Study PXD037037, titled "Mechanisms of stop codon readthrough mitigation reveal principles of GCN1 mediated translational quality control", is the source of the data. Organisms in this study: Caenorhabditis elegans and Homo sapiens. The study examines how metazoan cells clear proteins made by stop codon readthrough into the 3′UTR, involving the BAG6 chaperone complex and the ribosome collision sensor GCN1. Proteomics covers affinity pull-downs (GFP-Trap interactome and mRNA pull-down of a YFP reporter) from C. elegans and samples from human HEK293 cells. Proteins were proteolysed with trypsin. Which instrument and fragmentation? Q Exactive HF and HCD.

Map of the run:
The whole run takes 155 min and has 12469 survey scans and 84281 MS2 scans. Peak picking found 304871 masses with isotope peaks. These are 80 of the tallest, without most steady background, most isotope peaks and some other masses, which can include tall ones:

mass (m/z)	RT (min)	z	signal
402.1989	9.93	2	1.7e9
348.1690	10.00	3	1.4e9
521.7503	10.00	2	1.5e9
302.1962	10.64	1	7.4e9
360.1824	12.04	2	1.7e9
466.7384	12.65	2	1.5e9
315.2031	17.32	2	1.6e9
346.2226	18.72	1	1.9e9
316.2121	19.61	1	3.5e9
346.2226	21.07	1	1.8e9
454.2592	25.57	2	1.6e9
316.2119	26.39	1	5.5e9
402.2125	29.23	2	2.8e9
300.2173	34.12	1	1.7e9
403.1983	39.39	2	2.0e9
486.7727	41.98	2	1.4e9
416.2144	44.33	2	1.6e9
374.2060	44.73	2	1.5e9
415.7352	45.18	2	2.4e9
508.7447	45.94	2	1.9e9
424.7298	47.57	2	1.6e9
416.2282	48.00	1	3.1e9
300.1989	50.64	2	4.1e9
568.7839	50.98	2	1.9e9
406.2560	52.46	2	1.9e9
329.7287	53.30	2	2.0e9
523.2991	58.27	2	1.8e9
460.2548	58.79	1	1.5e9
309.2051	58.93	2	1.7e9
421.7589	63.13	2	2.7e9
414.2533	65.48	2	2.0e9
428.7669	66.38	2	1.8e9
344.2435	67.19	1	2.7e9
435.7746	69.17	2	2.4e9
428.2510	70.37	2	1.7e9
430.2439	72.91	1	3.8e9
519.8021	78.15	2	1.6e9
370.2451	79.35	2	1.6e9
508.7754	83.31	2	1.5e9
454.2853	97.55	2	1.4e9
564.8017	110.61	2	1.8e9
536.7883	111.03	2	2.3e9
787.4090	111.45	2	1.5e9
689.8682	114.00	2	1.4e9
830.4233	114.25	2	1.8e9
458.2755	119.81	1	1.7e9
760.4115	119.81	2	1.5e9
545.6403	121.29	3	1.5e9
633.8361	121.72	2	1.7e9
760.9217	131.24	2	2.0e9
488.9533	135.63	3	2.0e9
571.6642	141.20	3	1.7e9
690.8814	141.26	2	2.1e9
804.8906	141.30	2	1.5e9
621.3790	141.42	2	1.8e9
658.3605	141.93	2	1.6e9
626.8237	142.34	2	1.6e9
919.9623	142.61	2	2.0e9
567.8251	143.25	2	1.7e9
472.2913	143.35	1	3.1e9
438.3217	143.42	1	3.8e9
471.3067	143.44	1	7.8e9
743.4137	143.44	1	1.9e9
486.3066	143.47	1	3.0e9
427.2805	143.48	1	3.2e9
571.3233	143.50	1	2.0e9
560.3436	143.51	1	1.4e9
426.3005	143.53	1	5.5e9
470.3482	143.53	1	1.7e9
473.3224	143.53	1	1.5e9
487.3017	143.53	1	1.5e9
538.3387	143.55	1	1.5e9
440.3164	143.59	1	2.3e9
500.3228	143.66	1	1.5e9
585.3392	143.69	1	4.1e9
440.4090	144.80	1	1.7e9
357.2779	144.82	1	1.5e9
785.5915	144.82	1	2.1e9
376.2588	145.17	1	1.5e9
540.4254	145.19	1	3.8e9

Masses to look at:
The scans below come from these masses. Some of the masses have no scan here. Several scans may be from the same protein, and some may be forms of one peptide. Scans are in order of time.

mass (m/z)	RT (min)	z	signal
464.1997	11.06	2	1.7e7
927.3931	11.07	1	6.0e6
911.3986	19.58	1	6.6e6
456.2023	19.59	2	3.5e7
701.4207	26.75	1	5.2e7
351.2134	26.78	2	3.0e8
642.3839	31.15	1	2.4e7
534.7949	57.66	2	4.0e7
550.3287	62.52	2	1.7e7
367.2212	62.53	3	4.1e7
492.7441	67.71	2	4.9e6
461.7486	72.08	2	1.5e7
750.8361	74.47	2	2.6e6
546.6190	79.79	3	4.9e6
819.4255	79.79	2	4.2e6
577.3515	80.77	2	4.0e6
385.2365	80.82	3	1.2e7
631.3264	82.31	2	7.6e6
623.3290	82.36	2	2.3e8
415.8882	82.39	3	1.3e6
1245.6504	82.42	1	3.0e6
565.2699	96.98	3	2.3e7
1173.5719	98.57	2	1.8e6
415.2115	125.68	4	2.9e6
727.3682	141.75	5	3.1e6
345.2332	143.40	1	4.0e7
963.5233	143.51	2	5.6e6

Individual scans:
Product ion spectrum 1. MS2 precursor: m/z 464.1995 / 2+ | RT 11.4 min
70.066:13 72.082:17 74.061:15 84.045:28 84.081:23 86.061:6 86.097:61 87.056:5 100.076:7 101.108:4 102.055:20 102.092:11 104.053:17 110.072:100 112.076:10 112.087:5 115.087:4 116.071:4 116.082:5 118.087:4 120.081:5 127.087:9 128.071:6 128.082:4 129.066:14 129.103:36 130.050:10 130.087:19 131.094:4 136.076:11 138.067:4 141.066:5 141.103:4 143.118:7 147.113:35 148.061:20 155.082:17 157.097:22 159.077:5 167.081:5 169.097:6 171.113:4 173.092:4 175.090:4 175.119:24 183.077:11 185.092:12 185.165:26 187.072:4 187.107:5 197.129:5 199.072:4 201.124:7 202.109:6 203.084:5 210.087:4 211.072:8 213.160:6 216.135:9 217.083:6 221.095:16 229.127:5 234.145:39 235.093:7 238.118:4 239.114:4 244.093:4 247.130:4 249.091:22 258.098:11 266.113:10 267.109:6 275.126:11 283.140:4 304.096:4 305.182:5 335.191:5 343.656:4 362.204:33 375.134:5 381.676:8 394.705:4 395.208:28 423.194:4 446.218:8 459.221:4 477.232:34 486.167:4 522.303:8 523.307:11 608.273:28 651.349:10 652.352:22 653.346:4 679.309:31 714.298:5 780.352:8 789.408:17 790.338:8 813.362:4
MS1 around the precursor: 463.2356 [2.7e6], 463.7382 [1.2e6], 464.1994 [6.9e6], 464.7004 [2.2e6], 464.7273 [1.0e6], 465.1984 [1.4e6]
Candidate: M[Oxidation]TAMDGASK [very strong, 99%]
Source protein: F-ATPase gamma subunit (CELE_Y69A2AR.18, Q95XJ0)
Ion assignments: imm T 74.061, imm K-NH3 84.081, imm K 101.108, imm M 104.053, y1-H2O 129.103, y1-NH3 130.087, y1 147.113, y4-NH3++ 173.092, b2-CH4SO 185.092, y2-H2O 216.135, a2 221.095, y2 234.145, int(DGA) 244.093, b2 249.091, int(MDG) 304.096, y3 305.182, y4 362.204, int(AMDG) 375.134, y8-H2O++ 381.676, y5-H2O 459.221, y5 477.232, y6 608.273, y7 679.309, y8 780.352

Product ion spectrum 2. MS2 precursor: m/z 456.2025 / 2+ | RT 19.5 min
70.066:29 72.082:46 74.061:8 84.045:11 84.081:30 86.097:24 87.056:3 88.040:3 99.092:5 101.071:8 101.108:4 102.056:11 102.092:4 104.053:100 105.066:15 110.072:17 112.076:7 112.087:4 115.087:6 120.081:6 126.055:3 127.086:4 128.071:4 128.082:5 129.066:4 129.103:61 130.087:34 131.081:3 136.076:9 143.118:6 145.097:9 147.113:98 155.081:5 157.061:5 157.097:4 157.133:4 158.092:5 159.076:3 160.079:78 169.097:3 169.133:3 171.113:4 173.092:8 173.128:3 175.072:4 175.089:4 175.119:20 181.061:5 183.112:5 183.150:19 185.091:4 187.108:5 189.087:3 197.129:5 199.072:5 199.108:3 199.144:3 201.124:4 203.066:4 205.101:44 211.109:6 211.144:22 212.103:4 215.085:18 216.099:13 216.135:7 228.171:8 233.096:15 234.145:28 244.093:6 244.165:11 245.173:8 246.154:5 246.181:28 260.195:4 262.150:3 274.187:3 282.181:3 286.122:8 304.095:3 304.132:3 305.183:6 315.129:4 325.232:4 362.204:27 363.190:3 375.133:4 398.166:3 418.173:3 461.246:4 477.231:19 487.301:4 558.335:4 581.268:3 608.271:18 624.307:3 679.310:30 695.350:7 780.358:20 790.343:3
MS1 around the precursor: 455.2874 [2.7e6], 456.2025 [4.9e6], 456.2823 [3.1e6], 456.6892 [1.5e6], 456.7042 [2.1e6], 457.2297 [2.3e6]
Against scan 1, this peptide measures about 15.99 Da lighter. Recurring here: scan 1's y1, y2, y3, y4, y5, y6, y7 and y8. Shifted by that mass: scan 1's b2 to 233.096.
Candidate: MTAMDGASK [very strong, 99%]
Source protein: F-ATPase gamma subunit (CELE_Y69A2AR.18, Q95XJ0)
Ion assignments: imm T 74.061, imm K-NH3 84.081, imm D 88.040, imm K 101.108, imm M 104.053, y1-H2O 129.103, y1-NH3 130.087, y1 147.113, y4-NH3++ 173.092, a2 205.101, b2-H2O 215.085, int(GAS) 216.099, y2-H2O 216.135, b2 233.096, y2 234.145, int(DGA) 244.093, b3-H2O 286.122, int(MDG) 304.095, b3 304.132, y3 305.183, y4 362.204, int(AMDG) 375.133, y5 477.231, y6 608.271, y7 679.310, y8 780.358

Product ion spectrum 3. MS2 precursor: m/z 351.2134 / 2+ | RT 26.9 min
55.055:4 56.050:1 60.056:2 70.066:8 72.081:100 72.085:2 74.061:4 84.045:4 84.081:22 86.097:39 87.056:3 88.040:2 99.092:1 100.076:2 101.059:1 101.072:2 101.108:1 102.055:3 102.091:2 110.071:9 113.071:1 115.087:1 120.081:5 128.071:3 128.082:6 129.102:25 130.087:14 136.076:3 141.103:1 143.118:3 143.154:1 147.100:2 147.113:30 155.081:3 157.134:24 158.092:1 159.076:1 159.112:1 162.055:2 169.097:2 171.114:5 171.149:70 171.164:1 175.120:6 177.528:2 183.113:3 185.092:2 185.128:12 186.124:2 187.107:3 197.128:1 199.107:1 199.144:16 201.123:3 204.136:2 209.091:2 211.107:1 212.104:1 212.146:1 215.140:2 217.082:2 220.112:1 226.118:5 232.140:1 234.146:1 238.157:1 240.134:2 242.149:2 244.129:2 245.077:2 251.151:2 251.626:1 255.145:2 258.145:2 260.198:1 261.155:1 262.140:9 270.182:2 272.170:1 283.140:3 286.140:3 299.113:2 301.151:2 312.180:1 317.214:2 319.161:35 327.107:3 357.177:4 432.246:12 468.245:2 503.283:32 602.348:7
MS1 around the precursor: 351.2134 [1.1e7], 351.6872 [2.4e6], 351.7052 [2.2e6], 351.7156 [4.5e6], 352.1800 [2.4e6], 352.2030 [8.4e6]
Candidate: VVAIGDK [very strong, 99%]
Source protein: F-ATPase gamma subunit (CELE_Y69A2AR.18, Q95XJ0)
Ion assignments: imm V 72.081, imm K-NH3 84.081, imm L/I 86.097, imm D 88.040, imm K 101.108, y1-H2O 129.102, y1-NH3 130.087, int(VA-CO) 143.118, y1 147.113, int(AI-CO) 157.134, int(VA) 171.114, a2 171.149, int(AI) 185.128, b2 199.144, int(AIG) 242.149, y2-H2O 244.129, y2 262.140, b3 270.182, int(IGD) 286.140, y3-H2O 301.151, y3 319.161, int(AIGD) 357.177, y4 432.246, y5 503.283, y6 602.348

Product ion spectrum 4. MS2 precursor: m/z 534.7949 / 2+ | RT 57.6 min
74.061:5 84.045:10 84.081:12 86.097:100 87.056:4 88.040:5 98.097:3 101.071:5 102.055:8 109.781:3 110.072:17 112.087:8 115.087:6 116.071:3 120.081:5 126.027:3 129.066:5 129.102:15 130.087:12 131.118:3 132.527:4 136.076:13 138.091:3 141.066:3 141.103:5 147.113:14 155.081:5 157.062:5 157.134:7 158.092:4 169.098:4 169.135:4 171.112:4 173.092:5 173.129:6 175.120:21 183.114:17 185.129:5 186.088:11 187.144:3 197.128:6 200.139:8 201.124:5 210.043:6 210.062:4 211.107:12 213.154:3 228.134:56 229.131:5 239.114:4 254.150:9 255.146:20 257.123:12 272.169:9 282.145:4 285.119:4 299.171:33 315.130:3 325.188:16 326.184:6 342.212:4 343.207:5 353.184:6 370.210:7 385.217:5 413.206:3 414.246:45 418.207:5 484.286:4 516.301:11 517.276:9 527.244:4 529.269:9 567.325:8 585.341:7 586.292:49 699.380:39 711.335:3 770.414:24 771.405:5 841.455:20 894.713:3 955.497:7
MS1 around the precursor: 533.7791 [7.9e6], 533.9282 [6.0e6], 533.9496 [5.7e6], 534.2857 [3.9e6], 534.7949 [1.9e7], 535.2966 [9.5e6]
Candidate: LNAALGDAAPR [very strong, 99%]
Source protein: DNA polymerase V (CELE_K04C2.2, Q21210)
Ion assignments: imm L/I 86.097, imm N 87.056, imm D 88.040, imm R-NH3 112.087, int(AP-CO) 141.103, int(AL-CO) 157.134, y1-NH3 158.092, int(AP) 169.098, int(LG) 171.112, y1 175.120, int(AL) 185.129, int(NA) 186.088, a2 200.139, b2-NH3 211.107, b2 228.134, y2-NH3 255.146, int(NAA) 257.123, y2 272.169, b3-NH3 282.145, b3 299.171, int(GDAA) 315.130, y3-NH3 326.184, a4 342.212, y3 343.207, b4-NH3 353.184, b4 370.210, y4 414.246, y5 529.269, y6 586.292, y7 699.380, y8 770.414, y9 841.455, y10 955.497

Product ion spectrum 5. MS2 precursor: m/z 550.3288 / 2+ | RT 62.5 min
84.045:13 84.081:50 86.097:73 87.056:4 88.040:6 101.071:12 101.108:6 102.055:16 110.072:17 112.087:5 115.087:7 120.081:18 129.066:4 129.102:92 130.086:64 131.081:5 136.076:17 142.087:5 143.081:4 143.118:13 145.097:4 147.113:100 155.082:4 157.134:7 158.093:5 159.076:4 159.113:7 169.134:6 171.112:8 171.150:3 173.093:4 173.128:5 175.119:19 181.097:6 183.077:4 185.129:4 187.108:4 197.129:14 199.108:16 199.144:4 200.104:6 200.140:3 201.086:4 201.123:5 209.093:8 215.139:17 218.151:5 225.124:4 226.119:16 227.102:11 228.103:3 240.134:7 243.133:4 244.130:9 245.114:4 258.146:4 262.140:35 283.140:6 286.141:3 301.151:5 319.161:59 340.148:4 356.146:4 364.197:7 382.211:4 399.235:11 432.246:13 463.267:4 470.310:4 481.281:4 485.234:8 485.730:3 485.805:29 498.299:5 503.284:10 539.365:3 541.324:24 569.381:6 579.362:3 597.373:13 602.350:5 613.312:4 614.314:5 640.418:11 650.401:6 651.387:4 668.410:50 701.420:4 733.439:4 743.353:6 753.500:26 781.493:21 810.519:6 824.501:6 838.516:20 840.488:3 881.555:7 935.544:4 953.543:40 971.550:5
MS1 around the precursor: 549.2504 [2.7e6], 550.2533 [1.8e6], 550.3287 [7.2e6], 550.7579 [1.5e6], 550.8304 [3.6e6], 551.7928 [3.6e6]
Compared with scan 3, this peptide measures about 398.23 Da heavier. Shared peaks include that scan's y1, y2, y3, y4, y5 and y6. Shifted by that mass: that scan's b2 to 597.373 (b5 here), b3 to 668.410 (b6 here).
Candidate: EIRVVAIGDK [very strong, 99%]
Source protein: F-ATPase gamma subunit (CELE_Y69A2AR.18, Q95XJ0)
Ion assignments: imm E-H2O 84.045, imm K-NH3 84.081, imm L/I 86.097, imm D 88.040, imm K 101.108, a1 102.055, imm R-NH3 112.087, y1-H2O 129.102, y1-NH3 130.086, int(VA-CO) 143.118, y1 147.113, int(AI-CO) 157.134, int(VA) 171.112, int(VV-CO) 171.150, int(AI) 185.129, int(VV) 199.144, a2 215.139, b2-H2O 225.124, b2 243.133, y2-H2O 244.130, y2-NH3 245.114, y2 262.140, int(IGD) 286.141, y3-H2O 301.151, y3 319.161, b3-NH3 382.211, b3 399.235, y4 432.246, a4 470.310, b4-NH3 481.281, y9++ 485.805, b4 498.299, y5 503.284, prec-H2O++ 541.324, a5 569.381, b5-H2O 579.362, b5 597.373, y6 602.350, a6 640.418, b6-H2O 650.401, b6-NH3 651.387, b6 668.410, y7 701.420, a7 753.500, b7 781.493, a8 810.519, b8 838.516, y8-NH3 840.488, b9 953.543

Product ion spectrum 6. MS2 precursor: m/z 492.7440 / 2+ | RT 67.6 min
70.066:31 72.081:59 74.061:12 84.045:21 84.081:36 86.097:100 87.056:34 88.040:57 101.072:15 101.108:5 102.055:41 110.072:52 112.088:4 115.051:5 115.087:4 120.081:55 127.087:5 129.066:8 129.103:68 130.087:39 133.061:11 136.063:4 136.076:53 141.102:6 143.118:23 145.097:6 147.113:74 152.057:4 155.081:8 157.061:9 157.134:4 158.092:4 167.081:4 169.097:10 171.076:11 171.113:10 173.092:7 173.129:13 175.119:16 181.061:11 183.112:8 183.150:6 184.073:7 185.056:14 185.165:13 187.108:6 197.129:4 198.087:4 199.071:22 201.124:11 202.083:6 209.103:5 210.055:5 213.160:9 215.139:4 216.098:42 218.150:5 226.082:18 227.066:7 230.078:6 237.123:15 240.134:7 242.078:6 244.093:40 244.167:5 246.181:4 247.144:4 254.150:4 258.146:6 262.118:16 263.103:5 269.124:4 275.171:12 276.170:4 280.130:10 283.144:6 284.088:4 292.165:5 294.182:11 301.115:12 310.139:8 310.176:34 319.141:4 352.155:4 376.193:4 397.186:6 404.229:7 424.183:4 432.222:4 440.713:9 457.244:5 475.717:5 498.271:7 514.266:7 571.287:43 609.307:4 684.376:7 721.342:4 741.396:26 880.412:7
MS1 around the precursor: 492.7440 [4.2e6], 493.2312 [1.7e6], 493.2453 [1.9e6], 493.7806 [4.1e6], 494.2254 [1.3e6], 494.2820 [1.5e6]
Candidate: NEGIGGFYK [very strong, 99%]
Source protein: Mitochondrial 2-oxodicarboxylate carrier (slc-25a21, O62347)
Ion assignments: imm E-H2O 84.045, imm K-NH3 84.081, imm L/I 86.097, a1 87.056, imm K 101.108, imm E 102.055, imm F 120.081, y1-H2O 129.103, y1-NH3 130.087, imm Y 136.076, y1 147.113, a2 216.098, b2-H2O 226.082, b2-NH3 227.066, b2 244.093, int(GGF) 262.118, b3-NH3 284.088, y2-H2O 292.165, b3 301.115, y2 310.176, y3 457.244, y4 514.266, y5 571.287, y6 684.376, y7 741.396

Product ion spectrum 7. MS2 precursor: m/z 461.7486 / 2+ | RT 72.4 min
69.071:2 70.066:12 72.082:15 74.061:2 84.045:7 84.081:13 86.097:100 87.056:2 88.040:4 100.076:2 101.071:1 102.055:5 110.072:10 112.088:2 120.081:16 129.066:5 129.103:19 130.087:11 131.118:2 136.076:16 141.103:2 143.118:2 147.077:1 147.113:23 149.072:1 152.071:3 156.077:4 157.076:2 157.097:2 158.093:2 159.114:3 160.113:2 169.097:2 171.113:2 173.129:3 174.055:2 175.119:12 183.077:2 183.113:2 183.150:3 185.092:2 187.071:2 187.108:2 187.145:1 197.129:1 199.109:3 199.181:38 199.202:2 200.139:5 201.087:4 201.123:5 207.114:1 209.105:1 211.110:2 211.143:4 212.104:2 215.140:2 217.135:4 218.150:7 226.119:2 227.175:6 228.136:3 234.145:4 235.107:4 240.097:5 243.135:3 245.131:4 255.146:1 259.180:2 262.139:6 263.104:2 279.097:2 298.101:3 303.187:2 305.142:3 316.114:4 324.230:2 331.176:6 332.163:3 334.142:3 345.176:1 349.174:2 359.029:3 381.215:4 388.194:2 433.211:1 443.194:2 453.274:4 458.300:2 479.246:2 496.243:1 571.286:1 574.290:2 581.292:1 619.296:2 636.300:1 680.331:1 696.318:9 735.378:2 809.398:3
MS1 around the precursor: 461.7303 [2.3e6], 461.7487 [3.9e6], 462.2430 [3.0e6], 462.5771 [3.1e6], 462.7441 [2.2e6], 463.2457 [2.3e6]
Candidate: LIDFAESK [moderate, 80%]
Source protein: Germinal center kinase 3 (gck-3, G5EEN4), if the peptide is right
Ion assignments: imm E-H2O 84.045, imm K-NH3 84.081, imm L/I 86.097, imm D 88.040, imm E 102.055, imm F 120.081, y1-H2O 129.103, y1-NH3 130.087, y1 147.113, int(AE-H2O) 183.077, a2 199.181, int(AE) 201.087, y4-NH3++ 209.105, b2 227.175, y2 234.145, int(DF-CO) 235.107, int(DF) 263.104, int(DFA) 334.142, y3-H2O 345.176, y5 581.292, y6 696.318, y7 809.398

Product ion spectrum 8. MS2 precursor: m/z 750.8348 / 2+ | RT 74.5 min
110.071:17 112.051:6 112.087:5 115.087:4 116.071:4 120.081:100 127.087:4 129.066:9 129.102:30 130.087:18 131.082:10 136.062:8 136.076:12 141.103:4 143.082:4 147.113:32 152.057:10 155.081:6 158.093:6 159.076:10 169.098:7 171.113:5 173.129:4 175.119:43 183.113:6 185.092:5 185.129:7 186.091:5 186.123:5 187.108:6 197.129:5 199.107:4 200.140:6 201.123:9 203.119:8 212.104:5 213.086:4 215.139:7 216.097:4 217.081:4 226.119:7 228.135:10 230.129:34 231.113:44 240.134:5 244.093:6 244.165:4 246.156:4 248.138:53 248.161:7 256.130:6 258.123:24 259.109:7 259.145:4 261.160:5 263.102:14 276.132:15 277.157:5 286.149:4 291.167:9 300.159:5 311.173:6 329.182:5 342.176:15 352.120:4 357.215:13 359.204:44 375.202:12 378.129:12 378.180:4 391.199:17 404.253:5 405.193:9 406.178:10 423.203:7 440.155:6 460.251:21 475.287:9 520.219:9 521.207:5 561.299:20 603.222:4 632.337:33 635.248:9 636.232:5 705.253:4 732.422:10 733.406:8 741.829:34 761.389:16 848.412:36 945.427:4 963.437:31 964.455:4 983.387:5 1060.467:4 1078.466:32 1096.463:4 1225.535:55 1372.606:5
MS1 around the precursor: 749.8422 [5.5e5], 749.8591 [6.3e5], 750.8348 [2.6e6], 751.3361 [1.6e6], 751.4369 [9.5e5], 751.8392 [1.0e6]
Candidate: QFFDDSEATTPSR [very strong, 99%]
Source protein: Mid2 domain-containing protein (CELE_D2024.5, H2KYI0)
Ion assignments: imm R-NH3 112.087, imm F 120.081, y1-NH3 158.093, int(TP-CO) 171.113, y1 175.119, int(PS) 185.092, int(TP) 199.107, int(SE) 217.081, a2 248.138, b2-H2O 258.123, b2-NH3 259.109, int(FD) 263.102, b2 276.132, y3-NH3 342.176, y3 359.204, int(FDD) 378.129, b3-H2O 405.193, b3-NH3 406.178, b3 423.203, y4 460.251, b4-H2O 520.219, b4-NH3 521.207, y5 561.299, y6 632.337, b5-H2O 635.248, b5-NH3 636.232, prec-H2O++ 741.829, y8 848.412, y9-H2O 945.427, y9 963.437, y10 1078.466, y11 1225.535, y12 1372.606

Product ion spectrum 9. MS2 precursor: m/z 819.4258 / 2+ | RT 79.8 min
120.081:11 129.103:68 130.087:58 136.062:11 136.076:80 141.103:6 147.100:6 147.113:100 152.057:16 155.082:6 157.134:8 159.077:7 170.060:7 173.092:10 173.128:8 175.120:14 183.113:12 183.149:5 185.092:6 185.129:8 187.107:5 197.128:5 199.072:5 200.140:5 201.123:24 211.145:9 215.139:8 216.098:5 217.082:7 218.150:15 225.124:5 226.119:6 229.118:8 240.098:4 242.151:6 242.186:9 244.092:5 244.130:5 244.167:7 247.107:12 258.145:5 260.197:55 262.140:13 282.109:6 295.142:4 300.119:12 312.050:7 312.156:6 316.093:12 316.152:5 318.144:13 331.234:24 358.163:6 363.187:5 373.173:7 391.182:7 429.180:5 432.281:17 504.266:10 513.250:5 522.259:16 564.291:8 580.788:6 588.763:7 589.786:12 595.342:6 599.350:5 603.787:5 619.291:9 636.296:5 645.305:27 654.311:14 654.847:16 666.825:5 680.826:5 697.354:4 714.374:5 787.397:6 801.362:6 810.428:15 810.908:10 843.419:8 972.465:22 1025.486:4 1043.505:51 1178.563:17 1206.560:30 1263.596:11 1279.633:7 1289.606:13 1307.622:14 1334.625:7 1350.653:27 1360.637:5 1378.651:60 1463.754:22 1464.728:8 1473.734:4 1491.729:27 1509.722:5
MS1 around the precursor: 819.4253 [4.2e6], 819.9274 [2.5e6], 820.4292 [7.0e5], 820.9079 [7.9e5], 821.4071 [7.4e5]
Candidate: LSELRDEEAYTALK [very strong, 99%]
Source protein: DNA polymerase V (CELE_K04C2.2, Q21210)
Ion assignments: y1-H2O 129.103, y1-NH3 130.087, imm Y 136.076, y1 147.113, int(TA-H2O) 155.082, int(AL-CO) 157.134, int(TA) 173.092, a2 173.128, b2-H2O 183.113, int(AL) 185.129, int(SE-H2O) 199.072, b2 201.123, int(SE) 217.082, y2-H2O 242.186, y2 260.197, b3-H2O 312.156, y3 331.234, y4 432.281, b9-H2O++ 513.250, b9++ 522.259, y10-NH3++ 589.786, y5 595.342, b5 599.350, b10++ 603.787, b11-H2O++ 645.305, b11++ 654.311, y11++ 654.847, b12-H2O++ 680.826, b6-NH3 697.354, b6 714.374, prec-H2O++ 810.428, prec-NH3++ 810.908, b7 843.419, b8 972.465, b9-H2O 1025.486, b9 1043.505, y10-NH3 1178.563, b10 1206.560, b11-H2O 1289.606, b11 1307.622, a12 1350.653, b12-H2O 1360.637, b12 1378.651, b13-H2O 1473.734, b13 1491.729

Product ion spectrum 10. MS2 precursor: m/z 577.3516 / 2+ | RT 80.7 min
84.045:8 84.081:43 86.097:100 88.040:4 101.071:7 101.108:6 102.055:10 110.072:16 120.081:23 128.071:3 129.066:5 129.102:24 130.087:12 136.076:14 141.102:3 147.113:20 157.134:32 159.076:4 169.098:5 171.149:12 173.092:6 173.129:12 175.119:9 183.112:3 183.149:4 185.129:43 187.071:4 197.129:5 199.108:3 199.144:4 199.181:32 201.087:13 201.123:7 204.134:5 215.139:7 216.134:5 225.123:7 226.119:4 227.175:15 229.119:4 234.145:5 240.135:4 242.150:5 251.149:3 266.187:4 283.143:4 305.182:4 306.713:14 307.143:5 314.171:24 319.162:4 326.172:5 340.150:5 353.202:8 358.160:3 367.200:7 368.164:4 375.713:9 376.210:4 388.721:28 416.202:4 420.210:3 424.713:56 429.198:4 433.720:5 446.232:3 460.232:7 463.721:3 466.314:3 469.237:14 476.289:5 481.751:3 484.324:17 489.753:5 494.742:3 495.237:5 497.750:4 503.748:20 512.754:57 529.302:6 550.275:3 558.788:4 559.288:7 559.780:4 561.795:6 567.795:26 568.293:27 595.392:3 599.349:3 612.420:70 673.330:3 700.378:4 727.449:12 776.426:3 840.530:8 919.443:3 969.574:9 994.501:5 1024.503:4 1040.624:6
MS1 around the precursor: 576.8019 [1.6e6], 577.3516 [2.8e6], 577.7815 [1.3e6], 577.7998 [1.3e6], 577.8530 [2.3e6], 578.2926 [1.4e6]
Candidate: LAELDPLVRK [very strong, 99%]
Source protein: DNA polymerase V (CELE_K04C2.2, Q21210)
Ion assignments: imm E-H2O 84.045, imm K-NH3 84.081, imm L/I 86.097, imm D 88.040, imm K 101.108, imm E 102.055, y1-H2O 129.102, y1-NH3 130.087, y1 147.113, a2 157.134, b2 185.129, y5++ 306.713, b3 314.171, int(LDP) 326.172, int(ELD-H2O) 340.150, int(ELD) 358.160, int(AELD) 429.198, int(PLVR) 466.314, y8-H2O++ 476.289, y5-NH3 595.392, y5 612.420, y6 727.449, y7 840.530, y8 969.574

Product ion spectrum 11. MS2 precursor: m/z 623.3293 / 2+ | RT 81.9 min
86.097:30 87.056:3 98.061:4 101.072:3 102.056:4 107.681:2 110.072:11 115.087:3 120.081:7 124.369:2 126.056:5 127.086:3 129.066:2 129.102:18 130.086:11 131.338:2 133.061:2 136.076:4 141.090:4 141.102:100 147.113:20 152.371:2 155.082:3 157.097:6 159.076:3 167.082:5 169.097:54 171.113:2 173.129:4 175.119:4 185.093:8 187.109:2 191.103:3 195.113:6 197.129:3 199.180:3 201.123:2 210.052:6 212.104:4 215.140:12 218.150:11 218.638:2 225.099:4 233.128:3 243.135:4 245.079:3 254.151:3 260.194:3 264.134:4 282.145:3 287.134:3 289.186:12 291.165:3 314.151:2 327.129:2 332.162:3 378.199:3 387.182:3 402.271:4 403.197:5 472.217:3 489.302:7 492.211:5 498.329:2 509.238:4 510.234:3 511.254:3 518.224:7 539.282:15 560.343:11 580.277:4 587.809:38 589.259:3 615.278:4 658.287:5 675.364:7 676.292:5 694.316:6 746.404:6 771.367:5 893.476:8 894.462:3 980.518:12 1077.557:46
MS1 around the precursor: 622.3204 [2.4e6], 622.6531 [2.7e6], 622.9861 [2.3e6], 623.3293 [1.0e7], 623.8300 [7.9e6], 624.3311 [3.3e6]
Candidate: APPSFADASIAAK [very strong, 99%]
Source protein: F-ATPase gamma subunit (CELE_Y69A2AR.18, Q95XJ0)
Ion assignments: imm L/I 86.097, imm F 120.081, y1-H2O 129.102, y1-NH3 130.086, a2 141.102, y1 147.113, int(PS-CO) 157.097, int(AS) 159.076, int(PS-H2O) 167.082, b2 169.097, int(PS) 185.093, int(PP) 195.113, y2-NH3 201.123, y2 218.150, int(PPS-H2O) 264.134, int(PPS) 282.145, y3 289.186, int(PSF-H2O) 314.151, int(PSF) 332.162, y4 402.271, int(PSFA) 403.197, y5 489.302, int(PSFAD) 518.224, y11++ 539.282, y6 560.343, y12++ 587.809, int(PSFADA) 589.259, int(PPSFAD) 615.278, y7 675.364, y8 746.404, y9 893.476, y11 1077.557

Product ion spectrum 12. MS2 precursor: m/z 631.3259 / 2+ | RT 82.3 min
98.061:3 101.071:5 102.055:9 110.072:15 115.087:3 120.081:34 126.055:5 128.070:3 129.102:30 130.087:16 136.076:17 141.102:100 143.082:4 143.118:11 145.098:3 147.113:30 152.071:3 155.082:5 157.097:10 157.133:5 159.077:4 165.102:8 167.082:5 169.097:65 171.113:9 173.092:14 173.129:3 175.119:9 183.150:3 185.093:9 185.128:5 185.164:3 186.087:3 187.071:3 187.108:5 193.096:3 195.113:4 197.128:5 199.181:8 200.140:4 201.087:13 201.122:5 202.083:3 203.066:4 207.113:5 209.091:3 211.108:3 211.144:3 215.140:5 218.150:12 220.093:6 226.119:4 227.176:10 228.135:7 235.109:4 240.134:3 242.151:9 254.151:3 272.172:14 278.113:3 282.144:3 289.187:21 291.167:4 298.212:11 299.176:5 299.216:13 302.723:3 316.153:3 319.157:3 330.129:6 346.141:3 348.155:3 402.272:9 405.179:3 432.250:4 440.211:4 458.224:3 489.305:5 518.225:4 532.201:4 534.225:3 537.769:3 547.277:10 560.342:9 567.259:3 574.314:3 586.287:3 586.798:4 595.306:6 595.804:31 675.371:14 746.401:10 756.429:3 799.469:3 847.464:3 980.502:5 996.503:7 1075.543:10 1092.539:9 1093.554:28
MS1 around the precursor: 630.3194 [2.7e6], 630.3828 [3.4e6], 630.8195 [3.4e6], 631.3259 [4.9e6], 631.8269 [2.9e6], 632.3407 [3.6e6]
Relative to scan 11, this peptide measures about 15.99 Da heavier. Shared peaks include that scan's y1, y2, y3, y4, y5, y6, y7 and y8. Moved by the same mass, divided by the ion's charge: that scan's y11 to 1093.554, y11++ to 547.277, y12++ to 595.804.
Candidate: APP[Oxidation]SFADASIAAK [strong, 90%]
Source protein: F-ATPase gamma subunit (CELE_Y69A2AR.18, Q95XJ0)
Ion assignments: int(AA-CO) 115.087, imm F 120.081, y1-H2O 129.102, y1-NH3 130.087, a2 141.102, int(AA) 143.082, y1 147.113, int(IA-CO) 157.133, int(AS) 159.077, b2 169.097, int(P[Oxidation]S-CO) 173.092, int(IA) 185.128, int(AD) 187.071, y2-H2O 200.140, int(P[Oxidation]S) 201.087, y2-NH3 201.122, int(SF-CO) 207.113, int(PP[Oxidation]) 211.108, y2 218.150, int(SF) 235.109, a3 254.151, b3 282.144, y3 289.187, int(P[Oxidation]SF) 348.155, y4 402.272, int(FADA) 405.179, y5 489.305, y11++ 547.277, y6 560.342, y12-H2O++ 586.798, y12++ 595.804, y7 675.371, y8 746.401, y10 980.502, y11-H2O 1075.543, y11 1093.554

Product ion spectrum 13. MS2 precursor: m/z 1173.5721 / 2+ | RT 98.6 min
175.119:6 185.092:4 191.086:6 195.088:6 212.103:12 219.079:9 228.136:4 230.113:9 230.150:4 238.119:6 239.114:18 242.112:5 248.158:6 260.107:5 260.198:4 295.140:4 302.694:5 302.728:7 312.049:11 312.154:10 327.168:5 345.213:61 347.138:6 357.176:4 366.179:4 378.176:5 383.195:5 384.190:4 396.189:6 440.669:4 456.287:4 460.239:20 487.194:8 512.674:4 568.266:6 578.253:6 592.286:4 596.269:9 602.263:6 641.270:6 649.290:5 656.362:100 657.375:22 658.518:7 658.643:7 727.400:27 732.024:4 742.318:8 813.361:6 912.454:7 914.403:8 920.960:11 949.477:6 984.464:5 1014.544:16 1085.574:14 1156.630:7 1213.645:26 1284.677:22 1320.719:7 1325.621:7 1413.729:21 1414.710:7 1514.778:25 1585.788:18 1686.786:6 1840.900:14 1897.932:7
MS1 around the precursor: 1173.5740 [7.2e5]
Candidate: SMQTGPGTATEAGAASSLAPVDPTK isolated at M+1 [very strong, 99%]
Source protein: Uncharacterized protein (CELE_R02D5.7, O62323)
Ion assignments: a2 191.086, int(GPG) 212.103, b2 219.079, int(QT) 230.113, y2-H2O 230.150, y2 248.158, int(MQ) 260.107, int(PVD) 312.154, int(PGTA) 327.168, y3 345.213, b3 347.138, int(APVD) 383.195, y4 460.239, b5-H2O 487.194, b6 602.263, b7-H2O 641.270, y6 656.362, y7 727.400, b8-H2O 742.318, b9-H2O 813.361, y20-NH3++ 912.454, b10-H2O 914.403, y20++ 920.960, y21++ 949.477, y10 1014.544, y11 1085.574, y12 1156.630, y13 1213.645, y14 1284.677, y15 1413.729, y16 1514.778, y17 1585.788, y20 1840.900, y21 1897.932

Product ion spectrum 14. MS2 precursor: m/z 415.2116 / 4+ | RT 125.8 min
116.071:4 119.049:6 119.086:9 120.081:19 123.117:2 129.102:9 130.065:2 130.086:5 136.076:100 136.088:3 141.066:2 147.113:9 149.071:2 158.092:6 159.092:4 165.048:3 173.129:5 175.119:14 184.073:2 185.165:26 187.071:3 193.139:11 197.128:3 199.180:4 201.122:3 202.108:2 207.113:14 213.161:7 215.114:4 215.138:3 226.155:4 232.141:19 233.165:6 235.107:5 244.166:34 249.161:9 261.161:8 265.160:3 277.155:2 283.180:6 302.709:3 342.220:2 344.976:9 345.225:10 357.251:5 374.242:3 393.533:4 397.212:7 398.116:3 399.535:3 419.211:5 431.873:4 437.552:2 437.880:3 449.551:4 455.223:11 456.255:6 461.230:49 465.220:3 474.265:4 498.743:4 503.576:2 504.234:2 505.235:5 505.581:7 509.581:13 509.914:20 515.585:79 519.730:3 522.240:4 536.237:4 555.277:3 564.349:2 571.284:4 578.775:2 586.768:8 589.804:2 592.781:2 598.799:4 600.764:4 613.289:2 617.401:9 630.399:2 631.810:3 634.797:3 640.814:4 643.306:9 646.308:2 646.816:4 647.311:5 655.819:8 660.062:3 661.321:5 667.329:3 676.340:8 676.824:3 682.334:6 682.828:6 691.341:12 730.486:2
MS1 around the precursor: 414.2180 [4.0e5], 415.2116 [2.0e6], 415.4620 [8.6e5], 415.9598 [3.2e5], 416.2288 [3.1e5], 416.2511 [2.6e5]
Candidate: LYANSILLSGNEIGR with a calcium ion in place of two protons (+37.947 Da) (unlocalised) [strong, 85%]
Source protein: F-ATPase gamma subunit (CELE_Y69A2AR.18, Q95XJ0)
Ion assignments: imm Y 136.076, y1-NH3 158.092, y1 175.119, y2-NH3 215.114, y2 232.141, a2 249.161, b2 277.155, y3 345.225, y9++ 498.743, y11++ 598.799, y12-H2O++ 646.816, y12-NH3++ 647.311, y12++ 655.819, y13-H2O++ 682.334, y13-NH3++ 682.828, y13++ 691.341

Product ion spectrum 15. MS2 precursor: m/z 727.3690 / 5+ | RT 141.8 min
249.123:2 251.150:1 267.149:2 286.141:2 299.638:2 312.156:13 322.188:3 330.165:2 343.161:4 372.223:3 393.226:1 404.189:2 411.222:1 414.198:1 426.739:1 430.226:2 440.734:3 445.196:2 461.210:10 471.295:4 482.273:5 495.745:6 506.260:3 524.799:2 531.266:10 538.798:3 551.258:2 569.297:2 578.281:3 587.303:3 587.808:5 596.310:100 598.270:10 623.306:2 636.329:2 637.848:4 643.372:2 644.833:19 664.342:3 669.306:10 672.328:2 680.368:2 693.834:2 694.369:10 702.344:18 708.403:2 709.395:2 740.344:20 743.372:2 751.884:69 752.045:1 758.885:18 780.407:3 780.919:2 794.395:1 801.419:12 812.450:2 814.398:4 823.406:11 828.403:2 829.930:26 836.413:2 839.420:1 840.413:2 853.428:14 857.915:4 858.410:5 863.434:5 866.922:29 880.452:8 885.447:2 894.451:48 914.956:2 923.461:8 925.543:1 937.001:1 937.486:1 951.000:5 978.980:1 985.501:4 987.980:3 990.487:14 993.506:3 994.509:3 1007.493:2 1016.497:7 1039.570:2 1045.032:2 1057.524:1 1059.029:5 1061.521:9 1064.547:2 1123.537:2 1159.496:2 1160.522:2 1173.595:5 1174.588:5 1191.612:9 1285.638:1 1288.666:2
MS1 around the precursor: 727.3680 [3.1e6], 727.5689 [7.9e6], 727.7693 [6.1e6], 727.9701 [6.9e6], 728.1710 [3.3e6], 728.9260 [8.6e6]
Candidate: [Acetyl]-ADRREPIPVDPVDVGELSELDNLAHLAAHGGDGR [very strong, 99%]
Source protein: PCI domain-containing protein (rpn-5, Q19324)
Ion assignments: int(HL) 251.150, int(VGE) 286.141, y6++ 299.638, int(PVD) 312.156, int(LAH) 322.188, int(ELS) 330.165, int(LDN) 343.161, int(AHLA) 393.226, y4 404.189, int(VDPV) 411.222, int(DNLA) 414.198, b11+++ 430.226, b7++ 440.734, int(SELD) 445.196, y5 461.210, y10++ 495.745, y15+++ 506.260, y11++ 531.266, b9++ 538.798, y17+++ 578.281, b10-H2O++ 587.303, y12++ 587.808, b10++ 596.310, y6 598.270, int(PVDPVD) 623.306, b11-NH3++ 636.329, b11++ 644.833, y7 669.306, y14-NH3++ 693.834, b12++ 694.369, y14++ 702.344, y8 740.344, b13-NH3++ 743.372, b13++ 751.884, y15++ 758.885, b14++ 801.419, y16-H2O++ 814.398, y16++ 823.406, b15++ 829.930, y9 853.428, y17-H2O++ 857.915, y17-NH3++ 858.410, b7-NH3 863.434, y17++ 866.922, b16-H2O++ 885.447, b16++ 894.451, y18-NH3++ 914.956, y18++ 923.461, b17++ 951.000, y19-H2O++ 978.980, b18-H2O++ 985.501, y19++ 987.980, y10 990.487, b18++ 994.509, y20-H2O++ 1007.493, y20++ 1016.497, y21-NH3++ 1057.524, b19++ 1059.029, y11 1061.521, y22++ 1123.537, b10-H2O 1173.595, b10-H2O iso1 1174.588, b10 1191.612, b11 1288.666

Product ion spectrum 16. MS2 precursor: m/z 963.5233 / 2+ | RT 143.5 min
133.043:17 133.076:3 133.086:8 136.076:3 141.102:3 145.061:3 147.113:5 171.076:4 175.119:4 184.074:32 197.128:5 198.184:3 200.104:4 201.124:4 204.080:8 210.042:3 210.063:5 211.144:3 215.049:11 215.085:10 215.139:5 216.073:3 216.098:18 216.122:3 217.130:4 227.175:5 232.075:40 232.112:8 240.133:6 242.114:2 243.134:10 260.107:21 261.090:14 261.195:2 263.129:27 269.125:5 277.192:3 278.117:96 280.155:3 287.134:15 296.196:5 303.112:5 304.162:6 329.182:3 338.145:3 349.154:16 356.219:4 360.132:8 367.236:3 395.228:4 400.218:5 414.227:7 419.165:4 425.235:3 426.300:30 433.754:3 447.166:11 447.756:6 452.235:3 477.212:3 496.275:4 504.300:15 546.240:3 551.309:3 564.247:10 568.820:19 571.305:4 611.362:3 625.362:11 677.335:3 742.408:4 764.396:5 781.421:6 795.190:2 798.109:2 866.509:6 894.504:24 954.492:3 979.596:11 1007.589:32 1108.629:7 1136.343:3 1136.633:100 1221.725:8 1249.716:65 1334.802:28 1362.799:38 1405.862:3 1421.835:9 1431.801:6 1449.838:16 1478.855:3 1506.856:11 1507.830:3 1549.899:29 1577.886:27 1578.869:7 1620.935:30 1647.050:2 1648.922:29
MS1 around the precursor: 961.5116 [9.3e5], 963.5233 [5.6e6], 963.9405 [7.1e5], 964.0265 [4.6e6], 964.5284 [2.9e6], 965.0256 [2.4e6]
Candidate: [Gln->pyro-Glu]-QAVITRELIEIISGAAC[Carbamidomethyl]V [very strong, 99%]
Source protein: F-ATPase gamma subunit (CELE_Y69A2AR.18, Q95XJ0)
Ion assignments: imm C(cam) 133.043, int(SG) 145.061, int(IT-H2O) 197.128, int(GAA) 200.104, int(IS) 201.124, int(AC[Carbamidomethyl]-CO) 204.080, int(IT) 215.139, int(SGA) 216.098, int(LI) 227.175, int(AC[Carbamidomethyl]) 232.075, int(EL) 243.134, y2-H2O 260.107, y2 278.117, int(SGAA) 287.134, int(AAC[Carbamidomethyl]) 303.112, int(ISGA) 329.182, y3 349.154, int(ELI) 356.219, int(GAAC[Carbamidomethyl]) 360.132, a4 367.236, b4 395.228, y5 477.212, b5 496.275, b9++ 504.300, y6-H2O 546.240, y6 564.247, b10++ 568.820, b11++ 625.362, y7 677.335, b7-NH3 764.396, b7 781.421, a8 866.509, b8 894.504, a9 979.596, b9 1007.589, b10 1136.633, a11 1221.725, b11 1249.716, a12 1334.802, b12 1362.799, a13 1421.835, b13 1449.838, a14 1478.855, b14 1506.856, a15 1549.899, b15 1577.886, a16 1620.935, b16 1648.922

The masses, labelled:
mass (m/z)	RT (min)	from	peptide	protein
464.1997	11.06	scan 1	M[Oxidation]TAMDGASK	F-ATPase gamma subunit (Q95XJ0)
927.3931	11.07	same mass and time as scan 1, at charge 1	M[Oxidation]TAMDGASK	F-ATPase gamma subunit (Q95XJ0)
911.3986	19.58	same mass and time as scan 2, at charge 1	MTAMDGASK	F-ATPase gamma subunit (Q95XJ0)
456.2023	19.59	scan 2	MTAMDGASK	F-ATPase gamma subunit (Q95XJ0)
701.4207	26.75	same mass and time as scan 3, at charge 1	VVAIGDK	F-ATPase gamma subunit (Q95XJ0)
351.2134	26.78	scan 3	VVAIGDK	F-ATPase gamma subunit (Q95XJ0)
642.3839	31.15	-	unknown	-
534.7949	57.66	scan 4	LNAALGDAAPR	DNA polymerase V (Q21210)
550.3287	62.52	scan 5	EIRVVAIGDK	F-ATPase gamma subunit (Q95XJ0)
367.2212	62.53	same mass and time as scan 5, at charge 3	EIRVVAIGDK	F-ATPase gamma subunit (Q95XJ0)
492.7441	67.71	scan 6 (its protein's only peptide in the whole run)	NEGIGGFYK	slc-25a21 (rests on one peptide)
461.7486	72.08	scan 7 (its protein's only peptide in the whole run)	LIDFAESK (uncertain)	gck-3, if the peptide is right (rests on one peptide)
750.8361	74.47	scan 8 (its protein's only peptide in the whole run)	QFFDDSEATTPSR	Mid2 domain-containing protein (H2KYI0) (rests on one peptide)
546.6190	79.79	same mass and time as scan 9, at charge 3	LSELRDEEAYTALK	DNA polymerase V (Q21210)
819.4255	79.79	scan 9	LSELRDEEAYTALK	DNA polymerase V (Q21210)
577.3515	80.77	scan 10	LAELDPLVRK	DNA polymerase V (Q21210)
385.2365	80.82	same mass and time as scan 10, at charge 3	LAELDPLVRK	DNA polymerase V (Q21210)
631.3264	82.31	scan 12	APP[Oxidation]SFADASIAAK	F-ATPase gamma subunit (Q95XJ0)
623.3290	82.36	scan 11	APPSFADASIAAK	F-ATPase gamma subunit (Q95XJ0)
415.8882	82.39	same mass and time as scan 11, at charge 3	APPSFADASIAAK	F-ATPase gamma subunit (Q95XJ0)
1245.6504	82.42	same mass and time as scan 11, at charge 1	APPSFADASIAAK	F-ATPase gamma subunit (Q95XJ0)
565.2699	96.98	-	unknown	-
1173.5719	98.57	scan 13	SMQTGPGTATEAGAASSLAPVDPTK isolated at M+1	Uncharacterized protein (O62323)
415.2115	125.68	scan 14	LYANSILLSGNEIGR, carrying a calcium ion in place of two protons (+37.947 Da) at an undetermined site	F-ATPase gamma subunit (Q95XJ0)
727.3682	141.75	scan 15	[Acetyl]-ADRREPIPVDPVDVGELSELDNLAHLAAHGGDGR	rpn-5
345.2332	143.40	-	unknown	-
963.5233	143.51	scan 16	[Gln->pyro-Glu]-QAVITRELIEIISGAAC[Carbamidomethyl]V	F-ATPase gamma subunit (Q95XJ0)

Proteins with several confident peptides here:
- Scans 1, 2, 3, 5, 11, 12, 14 and 16: 6 peptides of F-ATPase gamma subunit (CELE_Y69A2AR.18, Q95XJ0). These scans cover residues 129-138, 146-173, 256-264 and 282-299 of its 299 residues.
- Scans 4, 9 and 10: 3 peptides of DNA polymerase V (CELE_K04C2.2, Q21210). These scans cover residues 14-23, 334-347 and 637-647 of its 990 residues.